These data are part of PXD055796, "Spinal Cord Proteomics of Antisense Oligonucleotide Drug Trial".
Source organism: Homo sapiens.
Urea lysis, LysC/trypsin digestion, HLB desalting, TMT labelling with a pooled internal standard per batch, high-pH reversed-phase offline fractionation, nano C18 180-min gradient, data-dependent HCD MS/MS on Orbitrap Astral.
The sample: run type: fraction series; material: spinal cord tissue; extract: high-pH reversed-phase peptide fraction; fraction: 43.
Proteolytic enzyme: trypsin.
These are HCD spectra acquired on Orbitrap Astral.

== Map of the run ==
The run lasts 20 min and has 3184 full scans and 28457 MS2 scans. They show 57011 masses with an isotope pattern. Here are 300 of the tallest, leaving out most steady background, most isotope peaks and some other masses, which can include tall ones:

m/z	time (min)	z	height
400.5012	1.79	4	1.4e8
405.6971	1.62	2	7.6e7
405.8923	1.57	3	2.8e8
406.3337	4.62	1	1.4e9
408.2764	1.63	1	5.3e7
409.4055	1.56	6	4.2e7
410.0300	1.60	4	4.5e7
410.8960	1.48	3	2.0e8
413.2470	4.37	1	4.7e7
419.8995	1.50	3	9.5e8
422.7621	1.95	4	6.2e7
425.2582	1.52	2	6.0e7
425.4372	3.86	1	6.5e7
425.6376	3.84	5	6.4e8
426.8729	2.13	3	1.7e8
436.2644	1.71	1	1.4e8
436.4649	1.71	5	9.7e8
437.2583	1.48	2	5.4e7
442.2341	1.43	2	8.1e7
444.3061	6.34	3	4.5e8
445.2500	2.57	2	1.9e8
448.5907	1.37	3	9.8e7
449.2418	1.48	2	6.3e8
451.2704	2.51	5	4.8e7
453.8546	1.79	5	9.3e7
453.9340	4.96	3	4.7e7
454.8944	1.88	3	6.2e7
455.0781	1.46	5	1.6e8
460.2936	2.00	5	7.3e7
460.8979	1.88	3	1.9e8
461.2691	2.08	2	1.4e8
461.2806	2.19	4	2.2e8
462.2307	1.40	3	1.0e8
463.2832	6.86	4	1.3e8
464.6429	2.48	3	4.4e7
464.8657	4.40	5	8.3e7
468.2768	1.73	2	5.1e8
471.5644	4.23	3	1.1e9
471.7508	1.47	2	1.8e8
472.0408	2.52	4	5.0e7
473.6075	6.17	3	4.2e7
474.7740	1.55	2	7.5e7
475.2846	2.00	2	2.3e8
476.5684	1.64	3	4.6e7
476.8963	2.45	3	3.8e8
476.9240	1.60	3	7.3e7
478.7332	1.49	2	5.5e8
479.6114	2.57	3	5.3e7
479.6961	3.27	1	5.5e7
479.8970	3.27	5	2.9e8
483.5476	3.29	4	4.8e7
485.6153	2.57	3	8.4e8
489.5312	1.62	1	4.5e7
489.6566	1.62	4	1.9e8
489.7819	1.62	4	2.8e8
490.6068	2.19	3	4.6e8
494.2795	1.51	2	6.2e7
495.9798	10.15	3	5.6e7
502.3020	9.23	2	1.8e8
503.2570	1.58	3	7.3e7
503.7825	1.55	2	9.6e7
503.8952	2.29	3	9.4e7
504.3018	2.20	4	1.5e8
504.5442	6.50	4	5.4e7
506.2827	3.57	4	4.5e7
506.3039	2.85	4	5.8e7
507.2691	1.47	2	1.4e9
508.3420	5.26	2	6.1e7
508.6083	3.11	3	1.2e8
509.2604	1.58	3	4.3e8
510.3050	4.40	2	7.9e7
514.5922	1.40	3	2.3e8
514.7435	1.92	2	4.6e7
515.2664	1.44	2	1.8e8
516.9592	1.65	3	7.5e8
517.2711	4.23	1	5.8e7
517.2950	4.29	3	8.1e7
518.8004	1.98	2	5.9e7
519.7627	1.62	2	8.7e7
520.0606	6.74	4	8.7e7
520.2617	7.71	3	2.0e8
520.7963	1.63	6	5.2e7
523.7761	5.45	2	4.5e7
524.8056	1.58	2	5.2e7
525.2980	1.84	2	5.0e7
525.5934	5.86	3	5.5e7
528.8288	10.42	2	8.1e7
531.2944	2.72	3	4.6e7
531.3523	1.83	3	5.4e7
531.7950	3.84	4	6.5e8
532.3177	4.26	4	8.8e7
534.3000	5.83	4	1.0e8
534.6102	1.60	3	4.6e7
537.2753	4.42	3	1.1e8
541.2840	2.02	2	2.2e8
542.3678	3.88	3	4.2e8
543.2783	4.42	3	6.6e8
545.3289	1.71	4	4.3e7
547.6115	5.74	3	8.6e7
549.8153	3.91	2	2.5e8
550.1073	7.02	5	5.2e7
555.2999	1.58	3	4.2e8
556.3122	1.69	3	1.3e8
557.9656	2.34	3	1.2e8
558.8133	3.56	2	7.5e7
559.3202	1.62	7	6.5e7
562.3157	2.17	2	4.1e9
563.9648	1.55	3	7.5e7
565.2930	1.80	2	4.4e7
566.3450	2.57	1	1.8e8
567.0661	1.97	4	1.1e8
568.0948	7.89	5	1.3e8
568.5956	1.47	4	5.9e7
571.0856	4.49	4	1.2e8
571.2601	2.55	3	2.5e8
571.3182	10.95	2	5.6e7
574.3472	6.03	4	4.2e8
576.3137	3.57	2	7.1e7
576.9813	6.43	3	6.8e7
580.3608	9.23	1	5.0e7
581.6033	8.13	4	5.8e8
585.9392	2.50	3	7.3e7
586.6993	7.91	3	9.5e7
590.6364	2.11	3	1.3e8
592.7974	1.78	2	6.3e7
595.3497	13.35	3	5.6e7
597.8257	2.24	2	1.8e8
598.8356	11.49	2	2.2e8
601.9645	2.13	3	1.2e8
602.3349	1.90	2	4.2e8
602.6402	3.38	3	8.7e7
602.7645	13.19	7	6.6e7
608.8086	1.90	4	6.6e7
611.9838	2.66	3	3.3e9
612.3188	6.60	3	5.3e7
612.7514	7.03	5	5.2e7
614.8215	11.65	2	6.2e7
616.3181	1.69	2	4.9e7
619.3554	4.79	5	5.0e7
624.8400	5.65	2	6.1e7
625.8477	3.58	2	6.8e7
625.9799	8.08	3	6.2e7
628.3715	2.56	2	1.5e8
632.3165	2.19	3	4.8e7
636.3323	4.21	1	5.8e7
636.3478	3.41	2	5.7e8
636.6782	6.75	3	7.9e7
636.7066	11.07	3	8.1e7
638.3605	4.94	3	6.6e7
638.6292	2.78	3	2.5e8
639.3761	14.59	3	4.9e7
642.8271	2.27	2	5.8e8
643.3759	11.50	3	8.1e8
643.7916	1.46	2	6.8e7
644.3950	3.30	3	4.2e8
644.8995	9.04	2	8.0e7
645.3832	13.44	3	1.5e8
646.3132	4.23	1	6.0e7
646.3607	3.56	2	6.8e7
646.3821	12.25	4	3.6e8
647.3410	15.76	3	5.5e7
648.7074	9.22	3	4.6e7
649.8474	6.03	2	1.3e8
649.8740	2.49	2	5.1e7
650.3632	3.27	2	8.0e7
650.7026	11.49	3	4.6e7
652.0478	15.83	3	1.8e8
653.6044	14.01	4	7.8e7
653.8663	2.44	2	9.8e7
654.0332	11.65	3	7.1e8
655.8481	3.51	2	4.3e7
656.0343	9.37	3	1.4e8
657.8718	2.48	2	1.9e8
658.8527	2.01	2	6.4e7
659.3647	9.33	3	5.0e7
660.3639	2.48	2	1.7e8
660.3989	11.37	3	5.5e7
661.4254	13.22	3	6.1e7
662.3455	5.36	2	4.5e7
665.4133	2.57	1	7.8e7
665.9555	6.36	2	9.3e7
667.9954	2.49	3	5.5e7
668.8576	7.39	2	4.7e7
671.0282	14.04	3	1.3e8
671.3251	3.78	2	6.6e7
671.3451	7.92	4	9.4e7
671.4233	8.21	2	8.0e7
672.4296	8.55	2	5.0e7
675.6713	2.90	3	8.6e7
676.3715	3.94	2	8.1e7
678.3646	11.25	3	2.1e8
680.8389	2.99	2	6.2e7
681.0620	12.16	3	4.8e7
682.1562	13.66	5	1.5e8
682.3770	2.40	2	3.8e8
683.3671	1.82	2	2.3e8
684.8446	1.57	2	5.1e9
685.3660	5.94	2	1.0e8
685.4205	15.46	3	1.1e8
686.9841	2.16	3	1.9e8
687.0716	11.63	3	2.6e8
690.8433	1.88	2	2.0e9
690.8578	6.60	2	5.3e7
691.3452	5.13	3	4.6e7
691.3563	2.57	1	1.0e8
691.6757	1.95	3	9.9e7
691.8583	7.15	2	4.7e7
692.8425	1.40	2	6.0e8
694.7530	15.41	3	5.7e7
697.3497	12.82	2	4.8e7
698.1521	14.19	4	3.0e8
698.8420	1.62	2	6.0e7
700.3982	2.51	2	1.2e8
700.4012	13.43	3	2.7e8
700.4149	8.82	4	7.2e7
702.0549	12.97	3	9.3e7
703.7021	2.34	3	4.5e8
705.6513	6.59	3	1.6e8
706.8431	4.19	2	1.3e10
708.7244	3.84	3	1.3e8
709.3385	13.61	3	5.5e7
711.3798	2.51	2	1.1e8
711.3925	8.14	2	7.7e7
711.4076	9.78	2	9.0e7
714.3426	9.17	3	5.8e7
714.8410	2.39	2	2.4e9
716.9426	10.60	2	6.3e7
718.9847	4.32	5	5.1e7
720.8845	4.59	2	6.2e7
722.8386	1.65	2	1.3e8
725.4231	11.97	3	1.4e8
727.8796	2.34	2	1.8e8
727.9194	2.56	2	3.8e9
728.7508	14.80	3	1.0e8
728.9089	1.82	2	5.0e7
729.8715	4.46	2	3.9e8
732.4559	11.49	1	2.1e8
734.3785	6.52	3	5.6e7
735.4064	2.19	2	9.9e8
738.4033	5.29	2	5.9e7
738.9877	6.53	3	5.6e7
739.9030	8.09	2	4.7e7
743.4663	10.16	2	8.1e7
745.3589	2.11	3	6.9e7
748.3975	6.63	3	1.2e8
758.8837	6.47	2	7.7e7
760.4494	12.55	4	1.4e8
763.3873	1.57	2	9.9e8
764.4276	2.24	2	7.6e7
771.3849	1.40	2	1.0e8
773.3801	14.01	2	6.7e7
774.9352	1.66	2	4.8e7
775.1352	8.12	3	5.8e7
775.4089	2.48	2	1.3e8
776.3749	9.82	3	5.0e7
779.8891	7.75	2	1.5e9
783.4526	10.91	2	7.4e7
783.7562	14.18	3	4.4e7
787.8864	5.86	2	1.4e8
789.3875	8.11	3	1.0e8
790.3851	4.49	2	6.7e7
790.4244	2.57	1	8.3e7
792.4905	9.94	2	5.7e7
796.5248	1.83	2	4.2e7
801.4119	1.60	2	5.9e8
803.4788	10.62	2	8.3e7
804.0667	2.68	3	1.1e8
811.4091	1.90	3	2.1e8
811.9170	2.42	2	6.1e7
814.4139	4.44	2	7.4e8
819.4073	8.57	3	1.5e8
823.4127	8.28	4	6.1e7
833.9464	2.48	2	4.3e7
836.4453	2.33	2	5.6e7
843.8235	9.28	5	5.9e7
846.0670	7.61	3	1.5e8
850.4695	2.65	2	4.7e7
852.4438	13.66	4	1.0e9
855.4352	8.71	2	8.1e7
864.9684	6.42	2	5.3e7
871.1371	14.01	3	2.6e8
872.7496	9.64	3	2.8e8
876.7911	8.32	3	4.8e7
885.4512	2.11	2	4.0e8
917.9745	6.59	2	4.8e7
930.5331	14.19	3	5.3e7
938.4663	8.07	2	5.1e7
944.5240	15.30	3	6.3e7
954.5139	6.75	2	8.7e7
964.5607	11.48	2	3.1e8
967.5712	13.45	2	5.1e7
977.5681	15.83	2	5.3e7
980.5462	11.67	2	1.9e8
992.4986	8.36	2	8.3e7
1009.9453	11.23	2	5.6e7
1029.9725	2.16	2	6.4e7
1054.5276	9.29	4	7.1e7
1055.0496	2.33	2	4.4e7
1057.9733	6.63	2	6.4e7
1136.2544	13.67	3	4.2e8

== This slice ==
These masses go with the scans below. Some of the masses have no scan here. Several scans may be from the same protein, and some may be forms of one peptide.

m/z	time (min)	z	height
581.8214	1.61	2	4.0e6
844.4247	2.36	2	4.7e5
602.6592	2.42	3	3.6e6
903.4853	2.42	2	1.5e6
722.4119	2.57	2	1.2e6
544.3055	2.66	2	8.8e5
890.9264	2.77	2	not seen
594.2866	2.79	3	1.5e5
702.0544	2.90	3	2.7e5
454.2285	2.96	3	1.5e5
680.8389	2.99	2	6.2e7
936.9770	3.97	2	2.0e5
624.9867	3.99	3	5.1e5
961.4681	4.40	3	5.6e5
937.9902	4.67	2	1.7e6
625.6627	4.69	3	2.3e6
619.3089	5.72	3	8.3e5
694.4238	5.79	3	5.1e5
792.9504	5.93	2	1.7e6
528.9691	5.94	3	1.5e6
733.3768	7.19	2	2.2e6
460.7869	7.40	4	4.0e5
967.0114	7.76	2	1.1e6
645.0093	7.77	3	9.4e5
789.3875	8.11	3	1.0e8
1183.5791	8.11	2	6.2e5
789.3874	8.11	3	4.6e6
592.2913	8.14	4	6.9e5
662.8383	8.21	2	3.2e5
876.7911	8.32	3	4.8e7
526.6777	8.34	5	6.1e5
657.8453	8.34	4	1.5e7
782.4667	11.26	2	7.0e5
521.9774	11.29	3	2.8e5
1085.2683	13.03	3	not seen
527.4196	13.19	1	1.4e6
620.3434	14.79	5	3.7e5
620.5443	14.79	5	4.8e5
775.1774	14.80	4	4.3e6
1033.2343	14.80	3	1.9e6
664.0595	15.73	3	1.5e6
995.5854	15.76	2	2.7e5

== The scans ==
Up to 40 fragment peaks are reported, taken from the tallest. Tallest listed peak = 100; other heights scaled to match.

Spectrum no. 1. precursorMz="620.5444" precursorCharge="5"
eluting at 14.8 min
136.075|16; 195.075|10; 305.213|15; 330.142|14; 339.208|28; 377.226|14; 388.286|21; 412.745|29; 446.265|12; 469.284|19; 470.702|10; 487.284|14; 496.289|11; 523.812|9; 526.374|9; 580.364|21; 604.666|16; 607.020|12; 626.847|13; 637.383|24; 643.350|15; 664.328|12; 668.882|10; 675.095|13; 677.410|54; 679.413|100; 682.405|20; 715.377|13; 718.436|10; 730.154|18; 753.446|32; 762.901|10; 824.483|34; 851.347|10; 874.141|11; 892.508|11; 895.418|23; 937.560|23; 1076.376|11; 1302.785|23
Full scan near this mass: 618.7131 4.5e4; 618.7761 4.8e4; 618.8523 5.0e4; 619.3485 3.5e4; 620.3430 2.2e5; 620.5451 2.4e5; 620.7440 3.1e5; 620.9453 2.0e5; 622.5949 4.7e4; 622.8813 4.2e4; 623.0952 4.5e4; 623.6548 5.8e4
What each peak is: 580.364 is y2 +K(+304.21)E; 677.410 is y3 +P; 339.208 is y3++; 892.508 is y5 +TN; 496.289 is y6++ +V; 682.405 is b3 +(+304.21)-YTI; 753.446 is b4 +A; 824.483 is b5 +A; 937.560 is b6 +L; 487.284 is y6-H2O++; 136.075 is imm Y; 305.213 is whole tag
Shortlist:
  (+304.21)-YTIAALLSPYSYSTTAVVTNPK(+304.21)E as its M+1 isotope - 0.90

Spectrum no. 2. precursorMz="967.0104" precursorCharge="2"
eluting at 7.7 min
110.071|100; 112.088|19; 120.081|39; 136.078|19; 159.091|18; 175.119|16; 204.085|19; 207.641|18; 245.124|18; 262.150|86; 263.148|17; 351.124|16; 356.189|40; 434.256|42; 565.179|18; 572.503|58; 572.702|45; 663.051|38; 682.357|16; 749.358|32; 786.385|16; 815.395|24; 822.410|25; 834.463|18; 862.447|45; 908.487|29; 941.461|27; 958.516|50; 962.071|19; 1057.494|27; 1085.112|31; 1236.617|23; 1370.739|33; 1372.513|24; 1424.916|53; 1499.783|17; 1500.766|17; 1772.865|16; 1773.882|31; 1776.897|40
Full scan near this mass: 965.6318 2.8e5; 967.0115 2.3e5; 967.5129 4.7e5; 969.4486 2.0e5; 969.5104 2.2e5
What each peak is: 175.119 is y1 +R; 262.150 is y2 +S; 1370.739 is y14; 1499.783 is y15 +E; 434.256 is b1 +(+304.21)-E; 749.358 is b4 +EGE; 862.447 is b5 +L; 245.124 is y2-NH3; 941.461 is y10-NH3; 112.088 is imm R-NH3
Shortlist:
  (+304.21)-EEGELIGPVGTGLDSR - 0.90

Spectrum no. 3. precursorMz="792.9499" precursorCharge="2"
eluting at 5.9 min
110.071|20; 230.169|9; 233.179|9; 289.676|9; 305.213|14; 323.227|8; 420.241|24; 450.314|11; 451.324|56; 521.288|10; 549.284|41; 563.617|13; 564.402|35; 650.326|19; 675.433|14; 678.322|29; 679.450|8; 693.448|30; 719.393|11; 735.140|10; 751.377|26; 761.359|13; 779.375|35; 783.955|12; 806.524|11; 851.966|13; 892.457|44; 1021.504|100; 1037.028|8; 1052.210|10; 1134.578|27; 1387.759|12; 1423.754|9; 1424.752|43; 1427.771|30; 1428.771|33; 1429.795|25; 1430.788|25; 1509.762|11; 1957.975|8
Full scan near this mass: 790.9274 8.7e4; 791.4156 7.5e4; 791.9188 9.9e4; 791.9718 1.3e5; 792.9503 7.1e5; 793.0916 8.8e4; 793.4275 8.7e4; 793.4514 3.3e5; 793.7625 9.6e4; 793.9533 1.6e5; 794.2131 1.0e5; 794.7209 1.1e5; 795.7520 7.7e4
What each peak is: 451.324 is y1 +K(+304.21); 564.402 is y2 +L; 693.448 is y3 +E; 806.524 is y4 +L; 420.241 is b1 +(+304.21)-D; 549.284 is b2 +E; 678.322 is b3 +E; 779.375 is b4 +T; 892.457 is b5 +L; 1021.504 is b6 +E; 1134.578 is b7 +L; 675.433 is y3-H2O; 761.359 is b4-H2O; 521.288 is a2; 650.326 is a3; 751.377 is a4; 783.955 is prec-H2O++; 305.213 is whole tag
Shortlist:
  (+304.21)-DEETLELK(+304.21) - 0.99

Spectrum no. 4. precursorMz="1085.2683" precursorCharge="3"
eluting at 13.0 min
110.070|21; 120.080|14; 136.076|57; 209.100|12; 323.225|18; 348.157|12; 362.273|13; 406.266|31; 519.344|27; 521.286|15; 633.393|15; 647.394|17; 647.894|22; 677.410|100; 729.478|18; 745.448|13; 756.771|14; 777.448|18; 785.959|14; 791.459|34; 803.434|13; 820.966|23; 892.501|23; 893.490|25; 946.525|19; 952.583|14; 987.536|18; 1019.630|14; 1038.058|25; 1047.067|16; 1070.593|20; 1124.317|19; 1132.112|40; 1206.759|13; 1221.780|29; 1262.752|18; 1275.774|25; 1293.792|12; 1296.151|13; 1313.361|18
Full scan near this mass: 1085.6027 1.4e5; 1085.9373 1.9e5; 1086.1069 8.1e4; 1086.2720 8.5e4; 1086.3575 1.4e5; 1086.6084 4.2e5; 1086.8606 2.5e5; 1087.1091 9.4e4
What each peak is: 677.410 is y3 +PK(+304.21)E; 791.459 is y4 +N; 892.501 is y5 +T; 1262.752 is y9; 1206.759 is b8; 1293.792 is b9 +S; 647.394 is b9++; 777.448 is b11++ +PY; 820.966 is b12++ +S; 1047.067 is b16++; 1132.112 is b18++ +AV; 1275.774 is b9-H2O; 893.490 is b13-H2O++; 987.536 is b15-H2O++; 1038.058 is b16-H2O++; 348.157 is internal SPY; 745.448 is internal TNPK(+304.21); 136.076 is imm Y; 647.894 is b9++ 13C
Shortlist:
  (+304.21)-RYTIAALLSPYSYSTTAVVTNPK(+304.21)E - 0.90

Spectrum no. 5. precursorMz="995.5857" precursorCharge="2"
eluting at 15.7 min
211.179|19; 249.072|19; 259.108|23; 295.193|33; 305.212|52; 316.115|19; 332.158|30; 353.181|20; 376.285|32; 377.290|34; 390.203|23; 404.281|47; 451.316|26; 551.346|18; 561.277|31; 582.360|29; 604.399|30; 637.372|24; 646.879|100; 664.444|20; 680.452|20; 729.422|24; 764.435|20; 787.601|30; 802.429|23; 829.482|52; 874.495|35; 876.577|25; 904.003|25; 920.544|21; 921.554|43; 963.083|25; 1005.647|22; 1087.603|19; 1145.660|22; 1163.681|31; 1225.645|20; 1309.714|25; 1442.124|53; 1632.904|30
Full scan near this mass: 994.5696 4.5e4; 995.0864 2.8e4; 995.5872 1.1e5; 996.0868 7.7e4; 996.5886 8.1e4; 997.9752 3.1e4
What each peak is: 451.316 is y1 +K(+304.21); 582.360 is y2 +M; 729.422 is y3 +F; 404.281 is b1 +(+304.21)-V; 551.346 is b2 +F; 920.544 is b5 +LQQ; 1309.714 is y8-NH3; 376.285 is a1; 305.212 is whole tag
Shortlist:
  (+304.21)-VFLQQLEVFMK(+304.21) - 0.99

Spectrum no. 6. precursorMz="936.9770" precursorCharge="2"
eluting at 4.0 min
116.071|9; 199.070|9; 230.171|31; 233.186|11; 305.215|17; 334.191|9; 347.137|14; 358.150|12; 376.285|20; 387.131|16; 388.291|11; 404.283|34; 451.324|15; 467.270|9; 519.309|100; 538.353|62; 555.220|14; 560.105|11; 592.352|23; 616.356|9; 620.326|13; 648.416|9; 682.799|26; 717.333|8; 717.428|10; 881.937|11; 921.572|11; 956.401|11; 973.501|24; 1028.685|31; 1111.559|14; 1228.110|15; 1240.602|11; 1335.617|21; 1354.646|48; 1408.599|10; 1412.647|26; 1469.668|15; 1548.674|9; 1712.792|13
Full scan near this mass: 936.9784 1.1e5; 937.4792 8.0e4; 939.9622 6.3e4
What each peak is: 451.324 is y1 +K(+304.21); 538.353 is y2 +S; 1354.646 is y9; 1469.668 is y10 +D; 404.283 is b1 +(+304.21)-V; 519.309 is b2 +D; 616.356 is b3 +P; 1335.617 is b9; 376.285 is a1; 347.137 is internal C(+57.02)SV; 387.131 is internal PEC(+57.02); 305.215 is whole tag
Shortlist:
  (+304.21)-VDPEC(+57.02)SVEDSK(+304.21) - 0.98

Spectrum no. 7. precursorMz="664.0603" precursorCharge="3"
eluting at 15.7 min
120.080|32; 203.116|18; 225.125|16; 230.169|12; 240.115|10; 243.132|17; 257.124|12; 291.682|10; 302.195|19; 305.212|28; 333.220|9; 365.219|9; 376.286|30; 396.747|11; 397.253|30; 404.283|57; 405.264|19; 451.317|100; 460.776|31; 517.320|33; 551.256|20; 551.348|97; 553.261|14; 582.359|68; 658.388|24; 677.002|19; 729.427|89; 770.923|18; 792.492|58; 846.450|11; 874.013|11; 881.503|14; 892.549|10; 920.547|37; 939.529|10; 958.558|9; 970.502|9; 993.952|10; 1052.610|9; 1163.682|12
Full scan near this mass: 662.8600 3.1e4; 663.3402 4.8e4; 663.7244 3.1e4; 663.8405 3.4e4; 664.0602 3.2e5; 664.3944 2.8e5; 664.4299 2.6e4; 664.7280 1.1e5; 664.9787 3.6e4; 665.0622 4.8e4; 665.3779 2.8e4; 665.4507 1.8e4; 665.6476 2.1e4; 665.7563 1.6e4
The same neutral mass as scan 5, in a different charge state and at about the same time. Recurring here: that scan's b1, b2, b5, y1, y2 and y3.
What each peak is: 451.317 is y1 +K(+304.21); 582.359 is y2 +M; 291.682 is y2++; 729.427 is y3 +F; 365.219 is y3++; 404.283 is b1 +(+304.21)-V; 551.348 is b2 +F; 792.492 is b4 +LQ; 920.547 is b5 +Q; 939.529 is y5-H2O; 1052.610 is y6-H2O; 376.286 is a1; 892.549 is a5; 658.388 is prec-NH3+++; 243.132 is internal LE; 257.124 is internal QQ; 120.080 is imm F; 305.212 is whole tag
Shortlist:
  (+304.21)-VFLQQLEVFMK(+304.21) - 0.99

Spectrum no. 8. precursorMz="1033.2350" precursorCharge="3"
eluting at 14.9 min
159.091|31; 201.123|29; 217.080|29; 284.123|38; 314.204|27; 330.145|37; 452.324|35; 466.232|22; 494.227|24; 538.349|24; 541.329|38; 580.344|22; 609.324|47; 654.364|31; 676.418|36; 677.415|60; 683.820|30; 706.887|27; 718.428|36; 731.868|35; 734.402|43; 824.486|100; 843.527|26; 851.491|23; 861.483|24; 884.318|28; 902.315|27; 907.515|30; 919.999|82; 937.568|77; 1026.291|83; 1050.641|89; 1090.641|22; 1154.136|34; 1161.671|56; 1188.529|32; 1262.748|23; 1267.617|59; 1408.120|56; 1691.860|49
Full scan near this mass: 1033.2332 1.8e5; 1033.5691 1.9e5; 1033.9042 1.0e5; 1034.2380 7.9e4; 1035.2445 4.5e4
Relative to scan 4, this peptide measures about 156.10 Da lighter. The peaks in common include scan 4's y3 and y9. Shifted by that mass: that scan's b8 to 1050.641 (b7 here).
What each peak is: 677.415 is y3 +PK(+304.21)E; 1090.641 is y7; 1161.671 is y8 +A; 1262.748 is y9 +T; 824.486 is b5; 937.568 is b6 +L; 1050.641 is b7 +L; 541.329 is a2; 314.204 is internal LLS
Shortlist:
  (+304.21)-YTIAALLSPYSYSTTAVVTNPK(+304.21)E - 0.90

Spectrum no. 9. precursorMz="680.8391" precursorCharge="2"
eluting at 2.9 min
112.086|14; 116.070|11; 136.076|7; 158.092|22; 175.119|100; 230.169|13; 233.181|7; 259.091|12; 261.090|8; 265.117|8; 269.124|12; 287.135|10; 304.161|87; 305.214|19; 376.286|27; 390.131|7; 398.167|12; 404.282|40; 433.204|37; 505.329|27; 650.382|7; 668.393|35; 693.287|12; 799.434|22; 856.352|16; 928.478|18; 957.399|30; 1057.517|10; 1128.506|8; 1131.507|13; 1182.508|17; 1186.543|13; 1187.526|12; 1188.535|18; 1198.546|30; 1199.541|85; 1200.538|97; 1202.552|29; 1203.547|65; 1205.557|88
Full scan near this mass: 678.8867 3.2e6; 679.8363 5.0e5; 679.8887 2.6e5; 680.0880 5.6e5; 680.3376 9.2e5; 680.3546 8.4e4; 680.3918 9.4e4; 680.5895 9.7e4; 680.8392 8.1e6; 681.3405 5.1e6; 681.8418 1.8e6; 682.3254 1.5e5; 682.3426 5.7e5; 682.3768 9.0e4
What each peak is: 175.119 is y1 +R; 304.161 is y2 +E; 433.204 is y3 +E; 693.287 is y5 +ME; 856.352 is y6 +Y; 957.399 is y7 +T; 404.282 is b1 +(+304.21)-V; 505.329 is b2 +T; 668.393 is b3 +Y; 799.434 is b4 +M; 928.478 is b5 +E; 1057.517 is b6 +E; 158.092 is y1-NH3; 287.135 is y2-NH3; 650.382 is b3-H2O; 376.286 is a1; 259.091 is internal EE; 261.090 is internal ME; 265.117 is internal TY; 390.131 is internal MEE; 112.086 is imm R-NH3; 136.076 is imm Y; 305.214 is whole tag
Shortlist:
  (+304.21)-VTYMEEER - 0.99

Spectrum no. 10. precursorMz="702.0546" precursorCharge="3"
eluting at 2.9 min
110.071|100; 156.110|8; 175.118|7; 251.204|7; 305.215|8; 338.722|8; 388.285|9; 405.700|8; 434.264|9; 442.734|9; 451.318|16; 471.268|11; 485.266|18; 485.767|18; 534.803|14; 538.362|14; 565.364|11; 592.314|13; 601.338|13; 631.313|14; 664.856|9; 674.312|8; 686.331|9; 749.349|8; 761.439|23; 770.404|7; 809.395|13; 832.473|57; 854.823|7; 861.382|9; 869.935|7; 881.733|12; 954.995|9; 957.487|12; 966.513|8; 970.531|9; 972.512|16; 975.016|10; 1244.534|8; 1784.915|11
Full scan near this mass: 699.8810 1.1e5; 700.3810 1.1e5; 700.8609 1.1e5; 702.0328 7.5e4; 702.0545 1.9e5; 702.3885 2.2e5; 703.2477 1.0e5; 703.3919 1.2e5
What each peak is: 451.318 is y1 +K(+304.21); 565.364 is y2 +N; 434.264 is b1 +(+304.21)-E; 761.439 is b4 +VVE; 832.473 is b5 +A; 485.266 is b6++ +H; 534.803 is b7++ +V; 592.314 is b8++ +D; 770.404 is b10++ +QK(+100.02); 110.071 is imm H; 305.215 is whole tag; 485.767 is b6++ 13C
Shortlist:
  (+304.21)-EVVEAHVDQK(+100.02)NK(+304.21) - 0.85

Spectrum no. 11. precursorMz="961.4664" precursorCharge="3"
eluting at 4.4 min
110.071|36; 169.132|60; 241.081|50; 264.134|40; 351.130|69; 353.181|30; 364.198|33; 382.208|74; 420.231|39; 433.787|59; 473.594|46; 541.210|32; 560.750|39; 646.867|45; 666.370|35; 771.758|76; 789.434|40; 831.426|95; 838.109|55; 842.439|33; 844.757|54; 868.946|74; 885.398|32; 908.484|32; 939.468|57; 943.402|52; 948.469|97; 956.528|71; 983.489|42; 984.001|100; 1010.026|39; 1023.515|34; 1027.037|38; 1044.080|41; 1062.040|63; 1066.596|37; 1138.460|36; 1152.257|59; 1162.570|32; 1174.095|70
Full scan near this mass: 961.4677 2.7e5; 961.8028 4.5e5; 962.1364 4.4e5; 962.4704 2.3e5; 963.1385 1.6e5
What each peak is: 351.130 is y3 +MNS; 433.787 is b2++ +(+304.21)-EK(+304.21); 646.867 is b6++; 948.469 is b12++; 984.001 is b13++ +A; 1174.095 is b17++; 666.370 is b7-H2O++; 831.426 is b10-H2O++; 939.468 is b12-H2O++; 1023.515 is b14-H2O++; 353.181 is internal APSP; 382.208 is internal PVNA
Shortlist:
  (+304.21)-EK(+304.21)EPAEGNESSEAPSPVNAMNS - 0.55

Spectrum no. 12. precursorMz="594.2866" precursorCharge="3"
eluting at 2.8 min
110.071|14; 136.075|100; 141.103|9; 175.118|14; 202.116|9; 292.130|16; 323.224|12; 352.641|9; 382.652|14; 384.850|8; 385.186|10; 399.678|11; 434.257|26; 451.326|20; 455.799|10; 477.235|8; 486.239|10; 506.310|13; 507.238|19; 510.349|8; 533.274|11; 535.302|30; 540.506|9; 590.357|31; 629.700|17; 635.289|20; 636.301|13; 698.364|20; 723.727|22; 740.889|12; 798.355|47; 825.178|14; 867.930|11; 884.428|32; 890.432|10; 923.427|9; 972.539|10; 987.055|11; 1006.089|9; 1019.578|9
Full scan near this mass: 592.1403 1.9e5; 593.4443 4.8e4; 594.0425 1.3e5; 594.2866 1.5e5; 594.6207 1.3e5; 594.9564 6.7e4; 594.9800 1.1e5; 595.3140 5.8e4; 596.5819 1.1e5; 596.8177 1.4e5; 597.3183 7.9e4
What each peak is: 175.118 is y1 +R; 507.238 is y4 +C(+57.02)TA; 635.289 is y5 +Q; 798.355 is y6 +Y; 399.678 is y6++; 434.257 is b1 +(+304.21)-E; 535.302 is b2 +T; 698.364 is b3 +Y; 884.428 is b5 +EG; 136.075 is imm Y
Shortlist:
  (+304.21)-ETYEGVYQC(+57.02)TAR - 0.99

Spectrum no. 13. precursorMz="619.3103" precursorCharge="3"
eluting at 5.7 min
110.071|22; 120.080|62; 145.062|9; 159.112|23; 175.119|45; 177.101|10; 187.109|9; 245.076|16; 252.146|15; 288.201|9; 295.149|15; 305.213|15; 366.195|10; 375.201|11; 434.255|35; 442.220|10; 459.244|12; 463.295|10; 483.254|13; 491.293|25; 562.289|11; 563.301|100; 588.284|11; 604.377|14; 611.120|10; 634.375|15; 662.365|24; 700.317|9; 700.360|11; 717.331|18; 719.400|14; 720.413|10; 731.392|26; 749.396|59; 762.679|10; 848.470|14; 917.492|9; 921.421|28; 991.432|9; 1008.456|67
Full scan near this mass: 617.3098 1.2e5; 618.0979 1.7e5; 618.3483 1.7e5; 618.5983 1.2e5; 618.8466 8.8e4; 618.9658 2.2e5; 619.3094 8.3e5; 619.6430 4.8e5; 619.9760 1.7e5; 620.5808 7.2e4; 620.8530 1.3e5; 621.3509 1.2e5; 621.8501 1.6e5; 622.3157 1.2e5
What each peak is: 175.119 is y1 +R; 459.244 is y3 +FH; 588.284 is y4 +E; 717.331 is y5 +E; 921.421 is y7 +GF; 1008.456 is y8 +S; 434.255 is b1 +(+304.21)-E; 563.301 is b2 +E; 662.365 is b3 +V; 749.396 is b4 +S; 848.470 is b5 +V; 295.149 is y2-NH3; 442.220 is y3-NH3; 700.317 is y5-NH3; 991.432 is y8-NH3; 731.392 is b4-H2O; 917.492 is b6-H2O; 634.375 is a3; 145.062 is internal SG; 159.112 is internal VS-CO; 187.109 is internal VS; 110.071 is imm H; 120.080 is imm F; 305.213 is whole tag
Shortlist:
  (+304.21)-EEVSVSGFEEFHR - 0.99

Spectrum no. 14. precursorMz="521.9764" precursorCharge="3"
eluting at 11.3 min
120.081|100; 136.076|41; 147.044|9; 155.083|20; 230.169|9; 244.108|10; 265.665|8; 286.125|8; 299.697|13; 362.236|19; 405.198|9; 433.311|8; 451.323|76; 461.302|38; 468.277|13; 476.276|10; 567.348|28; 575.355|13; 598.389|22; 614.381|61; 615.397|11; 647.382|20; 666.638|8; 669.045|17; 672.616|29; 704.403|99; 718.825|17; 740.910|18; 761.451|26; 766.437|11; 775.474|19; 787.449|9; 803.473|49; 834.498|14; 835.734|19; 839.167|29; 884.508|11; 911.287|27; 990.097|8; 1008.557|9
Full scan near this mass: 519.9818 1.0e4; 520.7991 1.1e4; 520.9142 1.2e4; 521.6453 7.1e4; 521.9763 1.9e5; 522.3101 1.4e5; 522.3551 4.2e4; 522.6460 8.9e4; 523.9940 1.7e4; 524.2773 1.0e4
What each peak is: 451.323 is y1 +K(+304.21); 614.381 is y2 +Y; 761.451 is y3 +F; 362.236 is b1 +(+304.21)-G; 461.302 is b2 +V; 647.382 is b3 +W; 704.403 is b4 +G; 803.473 is b5 +V; 433.311 is a2; 775.474 is a5; 244.108 is internal WG; 120.081 is imm F; 136.076 is imm Y
Shortlist:
  (+304.21)-GVWGVFYK(+304.21) - 0.99

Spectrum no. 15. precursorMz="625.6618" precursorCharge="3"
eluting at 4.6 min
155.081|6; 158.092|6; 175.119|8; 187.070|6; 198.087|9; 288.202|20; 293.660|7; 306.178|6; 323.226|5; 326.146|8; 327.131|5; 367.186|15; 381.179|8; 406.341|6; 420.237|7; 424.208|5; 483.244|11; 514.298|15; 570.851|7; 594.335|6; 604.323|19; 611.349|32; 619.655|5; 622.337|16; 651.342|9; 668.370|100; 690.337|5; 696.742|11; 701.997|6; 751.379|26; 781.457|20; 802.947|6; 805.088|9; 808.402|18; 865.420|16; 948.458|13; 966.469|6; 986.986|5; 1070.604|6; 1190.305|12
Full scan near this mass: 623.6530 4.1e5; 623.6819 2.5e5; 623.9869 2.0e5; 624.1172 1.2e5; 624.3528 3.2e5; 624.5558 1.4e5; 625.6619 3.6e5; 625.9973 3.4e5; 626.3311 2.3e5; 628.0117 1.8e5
What each peak is: 175.119 is y1 +R; 288.202 is y2 +I; 514.298 is y4 +PE; 611.349 is y5 +P; 306.178 is y5++; 668.370 is y6 +G; 781.457 is y7 +I; 420.237 is b1 +(+304.21)-D; 622.337 is b3 +TT; 751.379 is b4 +E; 808.402 is b5 +G; 865.420 is b6 +G; 966.469 is b7 +T; 158.092 is y1-NH3; 651.342 is y6-NH3; 604.323 is b3-H2O; 948.458 is b7-H2O; 594.335 is a3; 619.655 is prec-H2O+++; 155.081 is internal GP; 187.070 is internal EG; 381.179 is internal GPPE
Shortlist:
  (+304.21)-DTTEGGTQIGPPEIR - 0.99

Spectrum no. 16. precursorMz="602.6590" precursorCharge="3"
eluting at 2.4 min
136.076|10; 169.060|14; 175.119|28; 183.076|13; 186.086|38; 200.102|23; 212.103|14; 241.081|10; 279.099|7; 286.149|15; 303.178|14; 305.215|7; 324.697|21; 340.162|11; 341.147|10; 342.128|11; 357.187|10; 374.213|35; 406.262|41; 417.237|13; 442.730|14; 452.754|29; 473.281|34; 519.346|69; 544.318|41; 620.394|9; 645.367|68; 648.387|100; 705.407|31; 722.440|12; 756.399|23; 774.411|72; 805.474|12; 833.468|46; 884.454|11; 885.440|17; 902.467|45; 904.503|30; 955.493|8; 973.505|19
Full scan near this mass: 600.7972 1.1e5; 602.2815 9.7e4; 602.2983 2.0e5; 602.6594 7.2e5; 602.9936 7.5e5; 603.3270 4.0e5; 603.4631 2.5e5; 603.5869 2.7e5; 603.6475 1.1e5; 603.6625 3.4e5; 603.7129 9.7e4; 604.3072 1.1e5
What each peak is: 175.119 is y1 +R; 303.178 is y2 +Q; 374.213 is y3 +A; 473.281 is y4 +V; 544.318 is y5 +A; 645.367 is y6 +T; 774.411 is y7 +E; 902.467 is y8 +Q; 973.505 is y9 +A; 406.262 is b1 +(+304.21)-T; 519.346 is b2 +L; 648.387 is b3 +E; 705.407 is b4 +G; 833.468 is b5 +Q; 904.503 is b6 +A; 286.149 is y2-NH3; 357.187 is y3-NH3; 756.399 is y7-H2O; 884.454 is y8-H2O; 885.440 is y8-NH3; 442.730 is y8-H2O++; 955.493 is y9-H2O; 620.394 is a3; 805.474 is a5; 186.086 is internal GQ; 200.102 is internal QA; 305.215 is whole tag
Shortlist:
  (+304.21)-TLEGQAQETAVAQR - 0.99

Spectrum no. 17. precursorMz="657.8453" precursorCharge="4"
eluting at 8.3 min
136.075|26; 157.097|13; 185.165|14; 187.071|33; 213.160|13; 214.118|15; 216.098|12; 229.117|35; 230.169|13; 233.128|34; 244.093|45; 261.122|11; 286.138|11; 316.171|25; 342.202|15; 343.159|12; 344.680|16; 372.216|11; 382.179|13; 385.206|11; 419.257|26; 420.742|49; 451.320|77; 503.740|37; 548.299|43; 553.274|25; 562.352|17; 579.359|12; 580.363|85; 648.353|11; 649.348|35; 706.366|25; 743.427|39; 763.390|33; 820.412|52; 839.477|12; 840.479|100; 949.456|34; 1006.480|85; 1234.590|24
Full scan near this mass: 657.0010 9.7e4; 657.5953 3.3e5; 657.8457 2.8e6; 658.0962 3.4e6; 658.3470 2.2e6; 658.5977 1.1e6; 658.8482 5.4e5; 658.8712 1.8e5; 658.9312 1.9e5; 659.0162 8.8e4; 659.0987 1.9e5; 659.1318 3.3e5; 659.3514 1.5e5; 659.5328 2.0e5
What each peak is: 451.320 is y1 +K(+304.21); 580.363 is y2 +E; 743.427 is y3 +Y; 372.216 is y3++; 840.479 is y4 +P; 420.742 is y4++; 419.257 is b1 +(+304.21)-N; 548.299 is b2 +E; 649.348 is b3 +T; 706.366 is b4 +G; 763.390 is b5 +G; 820.412 is b6 +G; 949.456 is b7 +E; 1006.480 is b8 +G; 1234.590 is b10 +VE; 562.352 is y2-H2O; 157.097 is internal GV; 185.165 is internal VL-CO; 187.071 is internal GE; 213.160 is internal VL; 214.118 is internal VN; 216.098 is internal TGG; 229.117 is internal VE; 233.128 is internal PY-CO; 244.093 is internal NE; 261.122 is internal PY; 286.138 is internal EGV; 342.202 is internal EVL; 343.159 is internal VNE; 385.206 is internal GVEV; 136.075 is imm Y
Shortlist:
  (+304.21)-NETGGGEGVEVLVNEPYEK(+304.21) - 0.99

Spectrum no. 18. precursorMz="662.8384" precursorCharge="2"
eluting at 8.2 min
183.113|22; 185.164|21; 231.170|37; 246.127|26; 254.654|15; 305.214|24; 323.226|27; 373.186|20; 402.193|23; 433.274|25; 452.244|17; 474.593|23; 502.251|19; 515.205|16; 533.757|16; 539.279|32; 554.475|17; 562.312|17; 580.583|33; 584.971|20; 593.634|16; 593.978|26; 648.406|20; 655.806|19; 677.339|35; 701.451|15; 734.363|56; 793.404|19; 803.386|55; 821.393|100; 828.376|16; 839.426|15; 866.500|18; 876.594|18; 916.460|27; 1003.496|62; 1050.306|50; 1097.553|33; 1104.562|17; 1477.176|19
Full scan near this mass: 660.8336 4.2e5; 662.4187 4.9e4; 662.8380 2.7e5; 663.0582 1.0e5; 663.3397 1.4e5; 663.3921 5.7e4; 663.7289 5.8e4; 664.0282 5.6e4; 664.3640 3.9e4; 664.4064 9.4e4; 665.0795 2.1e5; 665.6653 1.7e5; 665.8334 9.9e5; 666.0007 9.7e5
What each peak is: 231.170 is y2 +LV; 433.274 is b1 +(+304.21)-Q; 562.312 is b2 +E; 677.339 is b3 +D; 734.363 is b4 +G; 821.393 is b5 +S; 373.186 is y3-H2O; 803.386 is b5-H2O; 916.460 is b6-H2O; 793.404 is a5; 305.214 is whole tag
Shortlist:
  (+304.21)-QEDGSLC(+57.02)LV - 0.99

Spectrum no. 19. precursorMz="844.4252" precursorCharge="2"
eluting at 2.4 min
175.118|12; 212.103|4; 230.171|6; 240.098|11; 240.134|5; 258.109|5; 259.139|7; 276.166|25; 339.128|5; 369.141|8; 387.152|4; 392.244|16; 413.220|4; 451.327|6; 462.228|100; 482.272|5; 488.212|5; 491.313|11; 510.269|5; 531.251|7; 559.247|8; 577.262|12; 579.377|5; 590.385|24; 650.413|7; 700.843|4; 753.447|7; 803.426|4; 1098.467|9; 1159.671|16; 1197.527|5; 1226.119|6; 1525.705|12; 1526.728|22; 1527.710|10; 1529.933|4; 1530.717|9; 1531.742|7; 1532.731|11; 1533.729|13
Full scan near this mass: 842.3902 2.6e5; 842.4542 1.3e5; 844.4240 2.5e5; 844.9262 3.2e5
What each peak is: 175.118 is y1 +R; 276.166 is y2 +T; 462.228 is y4 +GE; 577.262 is y5 +N(+0.98); 1098.467 is y9; 1197.527 is y10 +V; 392.244 is b1 +(+304.21)-S; 491.313 is b2 +V; 590.385 is b3 +V; 753.447 is b4 +Y; 259.139 is y2-NH3; 559.247 is y5-H2O; 240.098 is internal QE-H2O; 258.109 is internal QE
Shortlist:
  (+304.21)-SVVYQETN(+0.98)GETR - 0.98

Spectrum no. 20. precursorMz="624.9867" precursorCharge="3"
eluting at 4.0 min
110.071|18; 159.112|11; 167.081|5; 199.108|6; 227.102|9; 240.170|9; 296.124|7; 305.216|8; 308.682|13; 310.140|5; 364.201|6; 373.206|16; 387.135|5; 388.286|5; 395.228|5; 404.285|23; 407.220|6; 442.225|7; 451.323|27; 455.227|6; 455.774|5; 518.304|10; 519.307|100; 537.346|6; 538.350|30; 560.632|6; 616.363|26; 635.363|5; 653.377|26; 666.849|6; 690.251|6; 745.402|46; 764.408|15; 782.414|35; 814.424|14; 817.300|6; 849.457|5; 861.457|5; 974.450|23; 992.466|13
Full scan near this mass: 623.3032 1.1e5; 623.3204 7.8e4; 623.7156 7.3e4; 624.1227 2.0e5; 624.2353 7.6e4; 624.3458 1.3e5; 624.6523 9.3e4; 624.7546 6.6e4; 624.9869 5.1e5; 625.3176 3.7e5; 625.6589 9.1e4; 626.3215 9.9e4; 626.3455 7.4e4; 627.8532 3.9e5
The same neutral mass as scan 6, in a different charge state and at about the same time. Shared peaks include that scan's b1, b2, b3, y1 and y2.
What each peak is: 451.323 is y1 +K(+304.21); 538.350 is y2 +S; 653.377 is y3 +D; 782.414 is y4 +E; 404.285 is b1 +(+304.21)-V; 519.307 is b2 +D; 616.363 is b3 +P; 745.402 is b4 +E; 992.466 is b6 +C(+57.02)S; 635.363 is y3-H2O; 764.408 is y4-H2O; 974.450 is b6-H2O; 199.108 is internal PE-CO; 227.102 is internal PE; 387.135 is internal PEC(+57.02); 305.216 is whole tag
Shortlist:
  (+304.21)-VDPEC(+57.02)SVEDSK(+304.21) - 0.99

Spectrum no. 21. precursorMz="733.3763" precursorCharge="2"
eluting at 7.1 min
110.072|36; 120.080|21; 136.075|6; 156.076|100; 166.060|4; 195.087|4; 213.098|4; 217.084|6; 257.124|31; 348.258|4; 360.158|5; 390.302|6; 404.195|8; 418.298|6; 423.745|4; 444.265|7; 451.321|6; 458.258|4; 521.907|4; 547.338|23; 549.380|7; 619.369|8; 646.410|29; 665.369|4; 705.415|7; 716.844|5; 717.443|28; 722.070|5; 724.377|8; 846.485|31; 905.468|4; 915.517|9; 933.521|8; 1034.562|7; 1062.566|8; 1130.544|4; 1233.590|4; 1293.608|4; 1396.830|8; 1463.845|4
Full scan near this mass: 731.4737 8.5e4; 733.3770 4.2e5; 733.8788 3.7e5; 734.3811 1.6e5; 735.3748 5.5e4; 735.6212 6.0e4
What each peak is: 156.076 is y1 +H; 257.124 is y2 +T; 404.195 is y3 +F; 418.298 is b1 +(+304.21)-L; 547.338 is b2 +E; 646.410 is b3 +V; 717.443 is b4 +A; 846.485 is b5 +E; 933.521 is b6 +S; 1062.566 is b7 +E; 915.517 is b6-H2O; 390.302 is a1; 1034.562 is a7; 724.377 is prec-H2O++; 110.072 is imm H; 120.080 is imm F
Shortlist:
  (+304.21)-LEVAESEFTH - 0.99

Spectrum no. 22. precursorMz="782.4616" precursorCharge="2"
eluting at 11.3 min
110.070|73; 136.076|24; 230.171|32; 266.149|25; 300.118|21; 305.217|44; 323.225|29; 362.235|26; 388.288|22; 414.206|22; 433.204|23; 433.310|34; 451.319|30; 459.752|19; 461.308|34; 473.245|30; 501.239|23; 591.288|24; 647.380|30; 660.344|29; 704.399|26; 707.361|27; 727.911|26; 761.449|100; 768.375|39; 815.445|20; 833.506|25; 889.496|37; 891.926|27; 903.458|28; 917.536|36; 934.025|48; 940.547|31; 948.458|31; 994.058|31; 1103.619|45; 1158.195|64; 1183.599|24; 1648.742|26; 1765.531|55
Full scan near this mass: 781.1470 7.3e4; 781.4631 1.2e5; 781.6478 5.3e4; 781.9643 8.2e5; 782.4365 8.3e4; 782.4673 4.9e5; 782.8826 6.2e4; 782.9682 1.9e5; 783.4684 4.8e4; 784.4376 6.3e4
Same neutral mass as scan 14, at another charge and at about the same time. Recurring here: scan 14's b1, b2, b3, b4, y1 and y3.
What each peak is: 451.319 is y1 +K(+304.21); 761.449 is y3 +FY; 917.536 is y5 +GV; 1103.619 is y6 +W; 362.235 is b1 +(+304.21)-G; 461.308 is b2 +V; 647.380 is b3 +W; 704.399 is b4 +G; 433.310 is a2; 136.076 is imm Y
Shortlist:
  (+304.21)-GVWGVFYK(+304.21) - 0.99

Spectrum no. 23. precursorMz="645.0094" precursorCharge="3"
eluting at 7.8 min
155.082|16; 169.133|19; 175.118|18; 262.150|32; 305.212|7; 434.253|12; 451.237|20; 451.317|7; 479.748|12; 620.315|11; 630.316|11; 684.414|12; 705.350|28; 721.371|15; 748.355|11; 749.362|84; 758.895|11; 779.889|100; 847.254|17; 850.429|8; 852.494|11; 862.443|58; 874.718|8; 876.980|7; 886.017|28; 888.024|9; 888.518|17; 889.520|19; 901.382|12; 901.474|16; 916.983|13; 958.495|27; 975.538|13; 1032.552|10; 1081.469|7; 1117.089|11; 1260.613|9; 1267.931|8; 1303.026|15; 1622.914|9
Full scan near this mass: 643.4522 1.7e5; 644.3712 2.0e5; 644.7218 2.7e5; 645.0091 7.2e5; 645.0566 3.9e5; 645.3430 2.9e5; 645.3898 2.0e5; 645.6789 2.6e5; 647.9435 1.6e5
Same neutral mass as scan 2, at another charge and at about the same time. Recurring here: scan 2's b1, b4, b5, y1 and y2.
What each peak is: 175.118 is y1 +R; 262.150 is y2 +S; 705.350 is y7; 901.474 is y9 +PV; 451.237 is y9++; 958.495 is y10 +G; 479.748 is y10++; 434.253 is b1 +(+304.21)-E; 620.315 is b3 +EG; 749.362 is b4 +E; 862.443 is b5 +L; 975.538 is b6 +I; 1032.552 is b7 +G; 630.316 is y6-H2O; 155.082 is internal GP; 305.212 is whole tag
Shortlist:
  (+304.21)-EEGELIGPVGTGLDSR - 0.99

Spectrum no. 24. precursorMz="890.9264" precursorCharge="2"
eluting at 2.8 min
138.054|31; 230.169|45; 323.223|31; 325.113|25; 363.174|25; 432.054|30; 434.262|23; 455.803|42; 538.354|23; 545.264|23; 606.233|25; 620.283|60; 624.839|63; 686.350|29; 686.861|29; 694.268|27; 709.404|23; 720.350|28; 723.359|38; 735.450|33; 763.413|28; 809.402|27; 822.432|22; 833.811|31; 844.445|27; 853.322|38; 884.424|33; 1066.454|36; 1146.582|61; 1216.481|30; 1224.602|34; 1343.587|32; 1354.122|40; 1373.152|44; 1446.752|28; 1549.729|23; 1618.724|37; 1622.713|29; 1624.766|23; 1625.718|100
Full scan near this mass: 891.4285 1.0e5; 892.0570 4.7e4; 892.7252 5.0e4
What each peak is: 434.262 is b1 +(+304.21)-E; 884.424 is b5; 1146.582 is b7 +VY; 1066.454 is y9-NH3; 809.402 is b4-H2O
Shortlist:
  (+304.21)-ETYEGVYQC(+57.02)TAR - 0.25

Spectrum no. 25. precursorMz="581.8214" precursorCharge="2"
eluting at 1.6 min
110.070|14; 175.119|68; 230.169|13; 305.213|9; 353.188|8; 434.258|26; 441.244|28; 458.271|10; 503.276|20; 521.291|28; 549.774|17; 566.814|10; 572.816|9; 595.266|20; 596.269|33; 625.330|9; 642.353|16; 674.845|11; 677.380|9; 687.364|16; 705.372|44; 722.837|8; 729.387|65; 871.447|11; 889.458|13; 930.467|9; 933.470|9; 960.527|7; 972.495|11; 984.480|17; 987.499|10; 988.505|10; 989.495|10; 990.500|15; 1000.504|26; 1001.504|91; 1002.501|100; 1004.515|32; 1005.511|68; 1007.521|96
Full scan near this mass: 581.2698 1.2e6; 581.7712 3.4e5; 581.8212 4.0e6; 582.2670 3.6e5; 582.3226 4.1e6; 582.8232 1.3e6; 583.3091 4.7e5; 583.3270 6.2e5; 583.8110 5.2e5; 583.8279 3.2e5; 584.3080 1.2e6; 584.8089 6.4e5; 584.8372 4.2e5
What each peak is: 175.119 is y1 +R; 458.271 is y4 +PSV; 642.353 is y6 +PS; 729.387 is y7 +S; 434.258 is b1 +(+304.21)-E; 521.291 is b2 +S; 705.372 is b4 +PS; 889.458 is b6 +PS; 441.244 is y4-NH3; 625.330 is y6-NH3; 503.276 is b2-H2O; 687.364 is b4-H2O; 871.447 is b6-H2O; 677.380 is a4; 572.816 is prec-H2O++; 305.213 is whole tag
Shortlist:
  (+304.21)-ESPSPSVR - 0.99

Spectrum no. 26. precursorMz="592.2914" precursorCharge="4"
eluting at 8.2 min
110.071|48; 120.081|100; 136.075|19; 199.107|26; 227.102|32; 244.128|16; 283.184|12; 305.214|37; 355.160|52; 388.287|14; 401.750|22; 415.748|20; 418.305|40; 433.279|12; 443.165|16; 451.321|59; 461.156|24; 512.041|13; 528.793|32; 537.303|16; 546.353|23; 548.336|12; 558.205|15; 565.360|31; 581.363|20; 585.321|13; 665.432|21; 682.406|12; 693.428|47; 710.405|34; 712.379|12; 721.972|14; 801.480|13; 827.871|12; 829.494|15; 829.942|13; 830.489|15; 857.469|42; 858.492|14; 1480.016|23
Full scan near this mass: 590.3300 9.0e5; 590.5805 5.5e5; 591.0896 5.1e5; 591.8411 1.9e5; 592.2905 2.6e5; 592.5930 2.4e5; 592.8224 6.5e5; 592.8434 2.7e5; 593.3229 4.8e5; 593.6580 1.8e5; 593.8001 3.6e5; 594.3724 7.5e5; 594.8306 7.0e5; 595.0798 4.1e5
What each peak is: 451.321 is y1 +K(+304.21); 565.360 is y2 +N; 283.184 is y2++; 418.305 is b1 +(+304.21)-I; 581.363 is b2 +Y; 710.405 is b3 +E; 857.469 is b4 +F; 548.336 is y2-NH3; 682.406 is a3; 558.205 is internal PETDD; 120.081 is imm F; 136.075 is imm Y; 305.214 is whole tag
Shortlist:
  (+304.21)-IYEFPETDDEEENK(+304.21) - 0.90

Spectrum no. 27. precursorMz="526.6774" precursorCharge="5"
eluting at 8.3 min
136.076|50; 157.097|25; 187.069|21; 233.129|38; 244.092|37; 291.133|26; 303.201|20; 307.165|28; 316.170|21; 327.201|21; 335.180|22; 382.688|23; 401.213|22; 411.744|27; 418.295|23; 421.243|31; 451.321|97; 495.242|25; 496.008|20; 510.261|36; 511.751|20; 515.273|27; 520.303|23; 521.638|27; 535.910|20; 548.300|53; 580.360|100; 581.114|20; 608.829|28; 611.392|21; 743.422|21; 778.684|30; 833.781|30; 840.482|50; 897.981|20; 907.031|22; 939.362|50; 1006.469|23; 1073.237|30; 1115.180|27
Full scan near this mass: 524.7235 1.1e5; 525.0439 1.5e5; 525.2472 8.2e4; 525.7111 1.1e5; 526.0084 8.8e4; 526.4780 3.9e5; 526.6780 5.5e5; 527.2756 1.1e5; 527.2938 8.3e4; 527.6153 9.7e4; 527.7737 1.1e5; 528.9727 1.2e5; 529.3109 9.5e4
What each peak is: 451.321 is y1 +K(+304.21); 580.360 is y2 +E; 743.422 is y3 +Y; 840.482 is y4 +P; 548.300 is b2 +(+304.21)-NE; 1006.469 is b8; 411.744 is y4-H2O++; 520.303 is a2; 244.092 is internal GGE; 327.201 is internal LVN; 136.076 is imm Y
Shortlist:
  (+304.21)-NETGGGEGVEVLVNEPYEK(+304.21) as its M+1 isotope - 0.90

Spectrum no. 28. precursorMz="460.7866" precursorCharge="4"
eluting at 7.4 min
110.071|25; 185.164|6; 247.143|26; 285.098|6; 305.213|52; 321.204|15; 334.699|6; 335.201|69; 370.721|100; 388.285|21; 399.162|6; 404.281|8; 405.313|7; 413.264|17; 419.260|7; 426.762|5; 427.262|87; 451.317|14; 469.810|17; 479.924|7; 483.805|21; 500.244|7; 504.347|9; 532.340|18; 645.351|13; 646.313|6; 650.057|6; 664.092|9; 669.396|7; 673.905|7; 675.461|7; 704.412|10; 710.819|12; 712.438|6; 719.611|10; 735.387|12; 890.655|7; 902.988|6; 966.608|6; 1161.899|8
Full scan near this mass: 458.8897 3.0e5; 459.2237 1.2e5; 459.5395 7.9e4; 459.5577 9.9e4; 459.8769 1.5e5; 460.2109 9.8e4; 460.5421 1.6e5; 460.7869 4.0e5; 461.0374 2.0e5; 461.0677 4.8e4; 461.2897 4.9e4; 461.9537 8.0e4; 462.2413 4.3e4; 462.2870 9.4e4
What each peak is: 451.317 is y1 +K(+304.21); 419.260 is b1 +(+304.21)-N; 532.340 is b2 +L; 669.396 is b3 +H; 335.201 is b3++; 370.721 is b4++ +A; 427.262 is b5++ +L; 966.608 is b6 +I; 483.805 is b6++; 645.351 is y3-NH3; 504.347 is a2; 110.071 is imm H; 305.213 is whole tag
Shortlist:
  (+304.21)-NLHALILVNN(-17.03)K(+304.21) - 0.35
  (+304.21)-NLHALILVN(-17.03)NK(+304.21) - 0.35
Too few site-determining ions to place the modification firmly.

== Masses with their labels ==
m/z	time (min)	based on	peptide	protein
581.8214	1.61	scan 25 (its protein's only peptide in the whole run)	(+304.21)-ESPSPSVR	CC2D1B (rests on one peptide)
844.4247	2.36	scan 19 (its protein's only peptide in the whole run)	(+304.21)-SVVYQETN(+0.98)GETR	PRPSAP1 (rests on one peptide)
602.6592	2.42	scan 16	(+304.21)-TLEGQAQETAVAQR	AHNAK2
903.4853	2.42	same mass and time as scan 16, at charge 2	(+304.21)-TLEGQAQETAVAQR	AHNAK2
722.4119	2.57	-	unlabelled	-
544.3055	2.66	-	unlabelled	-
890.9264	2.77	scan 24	(+304.21)-ETYEGVYQC(+57.02)TAR (only a guess)	NRCAM, if the peptide is right
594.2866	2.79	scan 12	(+304.21)-ETYEGVYQC(+57.02)TAR	NRCAM
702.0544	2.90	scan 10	(+304.21)-EVVEAHVDQK(+100.02)NK(+304.21)	GATD3
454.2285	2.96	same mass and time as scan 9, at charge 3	(+304.21)-VTYMEEER	HSPA4
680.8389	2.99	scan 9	(+304.21)-VTYMEEER	HSPA4
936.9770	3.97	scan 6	(+304.21)-VDPEC(+57.02)SVEDSK(+304.21)	AHNAK2
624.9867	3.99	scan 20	(+304.21)-VDPEC(+57.02)SVEDSK(+304.21)	AHNAK2
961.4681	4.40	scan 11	(+304.21)-EK(+304.21)EPAEGNESSEAPSPVNAMNS (uncertain)	NRCAM, if the peptide is right
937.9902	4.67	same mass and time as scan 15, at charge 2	(+304.21)-DTTEGGTQIGPPEIR	AHNAK2
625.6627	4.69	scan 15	(+304.21)-DTTEGGTQIGPPEIR	AHNAK2
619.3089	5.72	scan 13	(+304.21)-EEVSVSGFEEFHR	TXNDC17
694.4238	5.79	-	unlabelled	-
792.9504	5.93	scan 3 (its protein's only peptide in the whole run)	(+304.21)-DEETLELK(+304.21)	KIF3B (rests on one peptide)
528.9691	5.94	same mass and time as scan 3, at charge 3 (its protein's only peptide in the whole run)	(+304.21)-DEETLELK(+304.21)	KIF3B (rests on one peptide)
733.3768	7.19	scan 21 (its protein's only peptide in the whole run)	(+304.21)-LEVAESEFTH	PIP5K1A (rests on one peptide)
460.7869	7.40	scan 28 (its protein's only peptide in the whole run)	(+304.21)-NLHALILVNN(-17.03)K(+304.21) (only a guess)	DCN, if the peptide is right (rests on one peptide)
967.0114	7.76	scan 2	(+304.21)-EEGELIGPVGTGLDSR	AHNAK2
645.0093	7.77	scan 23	(+304.21)-EEGELIGPVGTGLDSR	AHNAK2
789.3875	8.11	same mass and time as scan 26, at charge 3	(+304.21)-IYEFPETDDEEENK(+304.21)	SEPTIN7
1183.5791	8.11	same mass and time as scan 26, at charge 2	(+304.21)-IYEFPETDDEEENK(+304.21)	SEPTIN7
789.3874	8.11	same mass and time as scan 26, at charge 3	(+304.21)-IYEFPETDDEEENK(+304.21)	SEPTIN7
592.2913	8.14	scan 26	(+304.21)-IYEFPETDDEEENK(+304.21)	SEPTIN7
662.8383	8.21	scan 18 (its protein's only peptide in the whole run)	(+304.21)-QEDGSLC(+57.02)LV	SRP19 (rests on one peptide)
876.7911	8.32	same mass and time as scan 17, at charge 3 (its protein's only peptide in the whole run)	(+304.21)-NETGGGEGVEVLVNEPYEK(+304.21)	PITPNA (rests on one peptide)
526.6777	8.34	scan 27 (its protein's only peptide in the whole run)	(+304.21)-NETGGGEGVEVLVNEPYEK(+304.21) as its M+1 isotope	PITPNA (rests on one peptide)
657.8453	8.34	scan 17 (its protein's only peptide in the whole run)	(+304.21)-NETGGGEGVEVLVNEPYEK(+304.21)	PITPNA (rests on one peptide)
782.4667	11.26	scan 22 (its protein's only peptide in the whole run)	(+304.21)-GVWGVFYK(+304.21)	TMEM167B (rests on one peptide)
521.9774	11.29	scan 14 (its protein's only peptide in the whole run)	(+304.21)-GVWGVFYK(+304.21)	TMEM167B (rests on one peptide)
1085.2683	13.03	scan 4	(+304.21)-RYTIAALLSPYSYSTTAVVTNPK(+304.21)E	TTR
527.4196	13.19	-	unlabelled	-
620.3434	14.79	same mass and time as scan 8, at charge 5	(+304.21)-YTIAALLSPYSYSTTAVVTNPK(+304.21)E	TTR
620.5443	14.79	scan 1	(+304.21)-YTIAALLSPYSYSTTAVVTNPK(+304.21)E as its M+1 isotope	TTR
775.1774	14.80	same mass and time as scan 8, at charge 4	(+304.21)-YTIAALLSPYSYSTTAVVTNPK(+304.21)E	TTR
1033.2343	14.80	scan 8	(+304.21)-YTIAALLSPYSYSTTAVVTNPK(+304.21)E	TTR
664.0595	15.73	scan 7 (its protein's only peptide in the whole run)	(+304.21)-VFLQQLEVFMK(+304.21)	BHMT (rests on one peptide)
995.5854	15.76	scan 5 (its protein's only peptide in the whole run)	(+304.21)-VFLQQLEVFMK(+304.21)	BHMT (rests on one peptide)

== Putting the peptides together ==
- Scans 1, 4 and 8: 2 peptides of Transthyretin (TTR, P02766). These scans cover residues 124-147 of its 147 residues.
- Scans 2, 6, 15, 16, 20 and 23: 4 peptides of Protein AHNAK2 (AHNAK2, Q8IVF2). These scans cover residues 423-436, 469-483, 4975-4985 and 5746-5761 of its 5795 residues.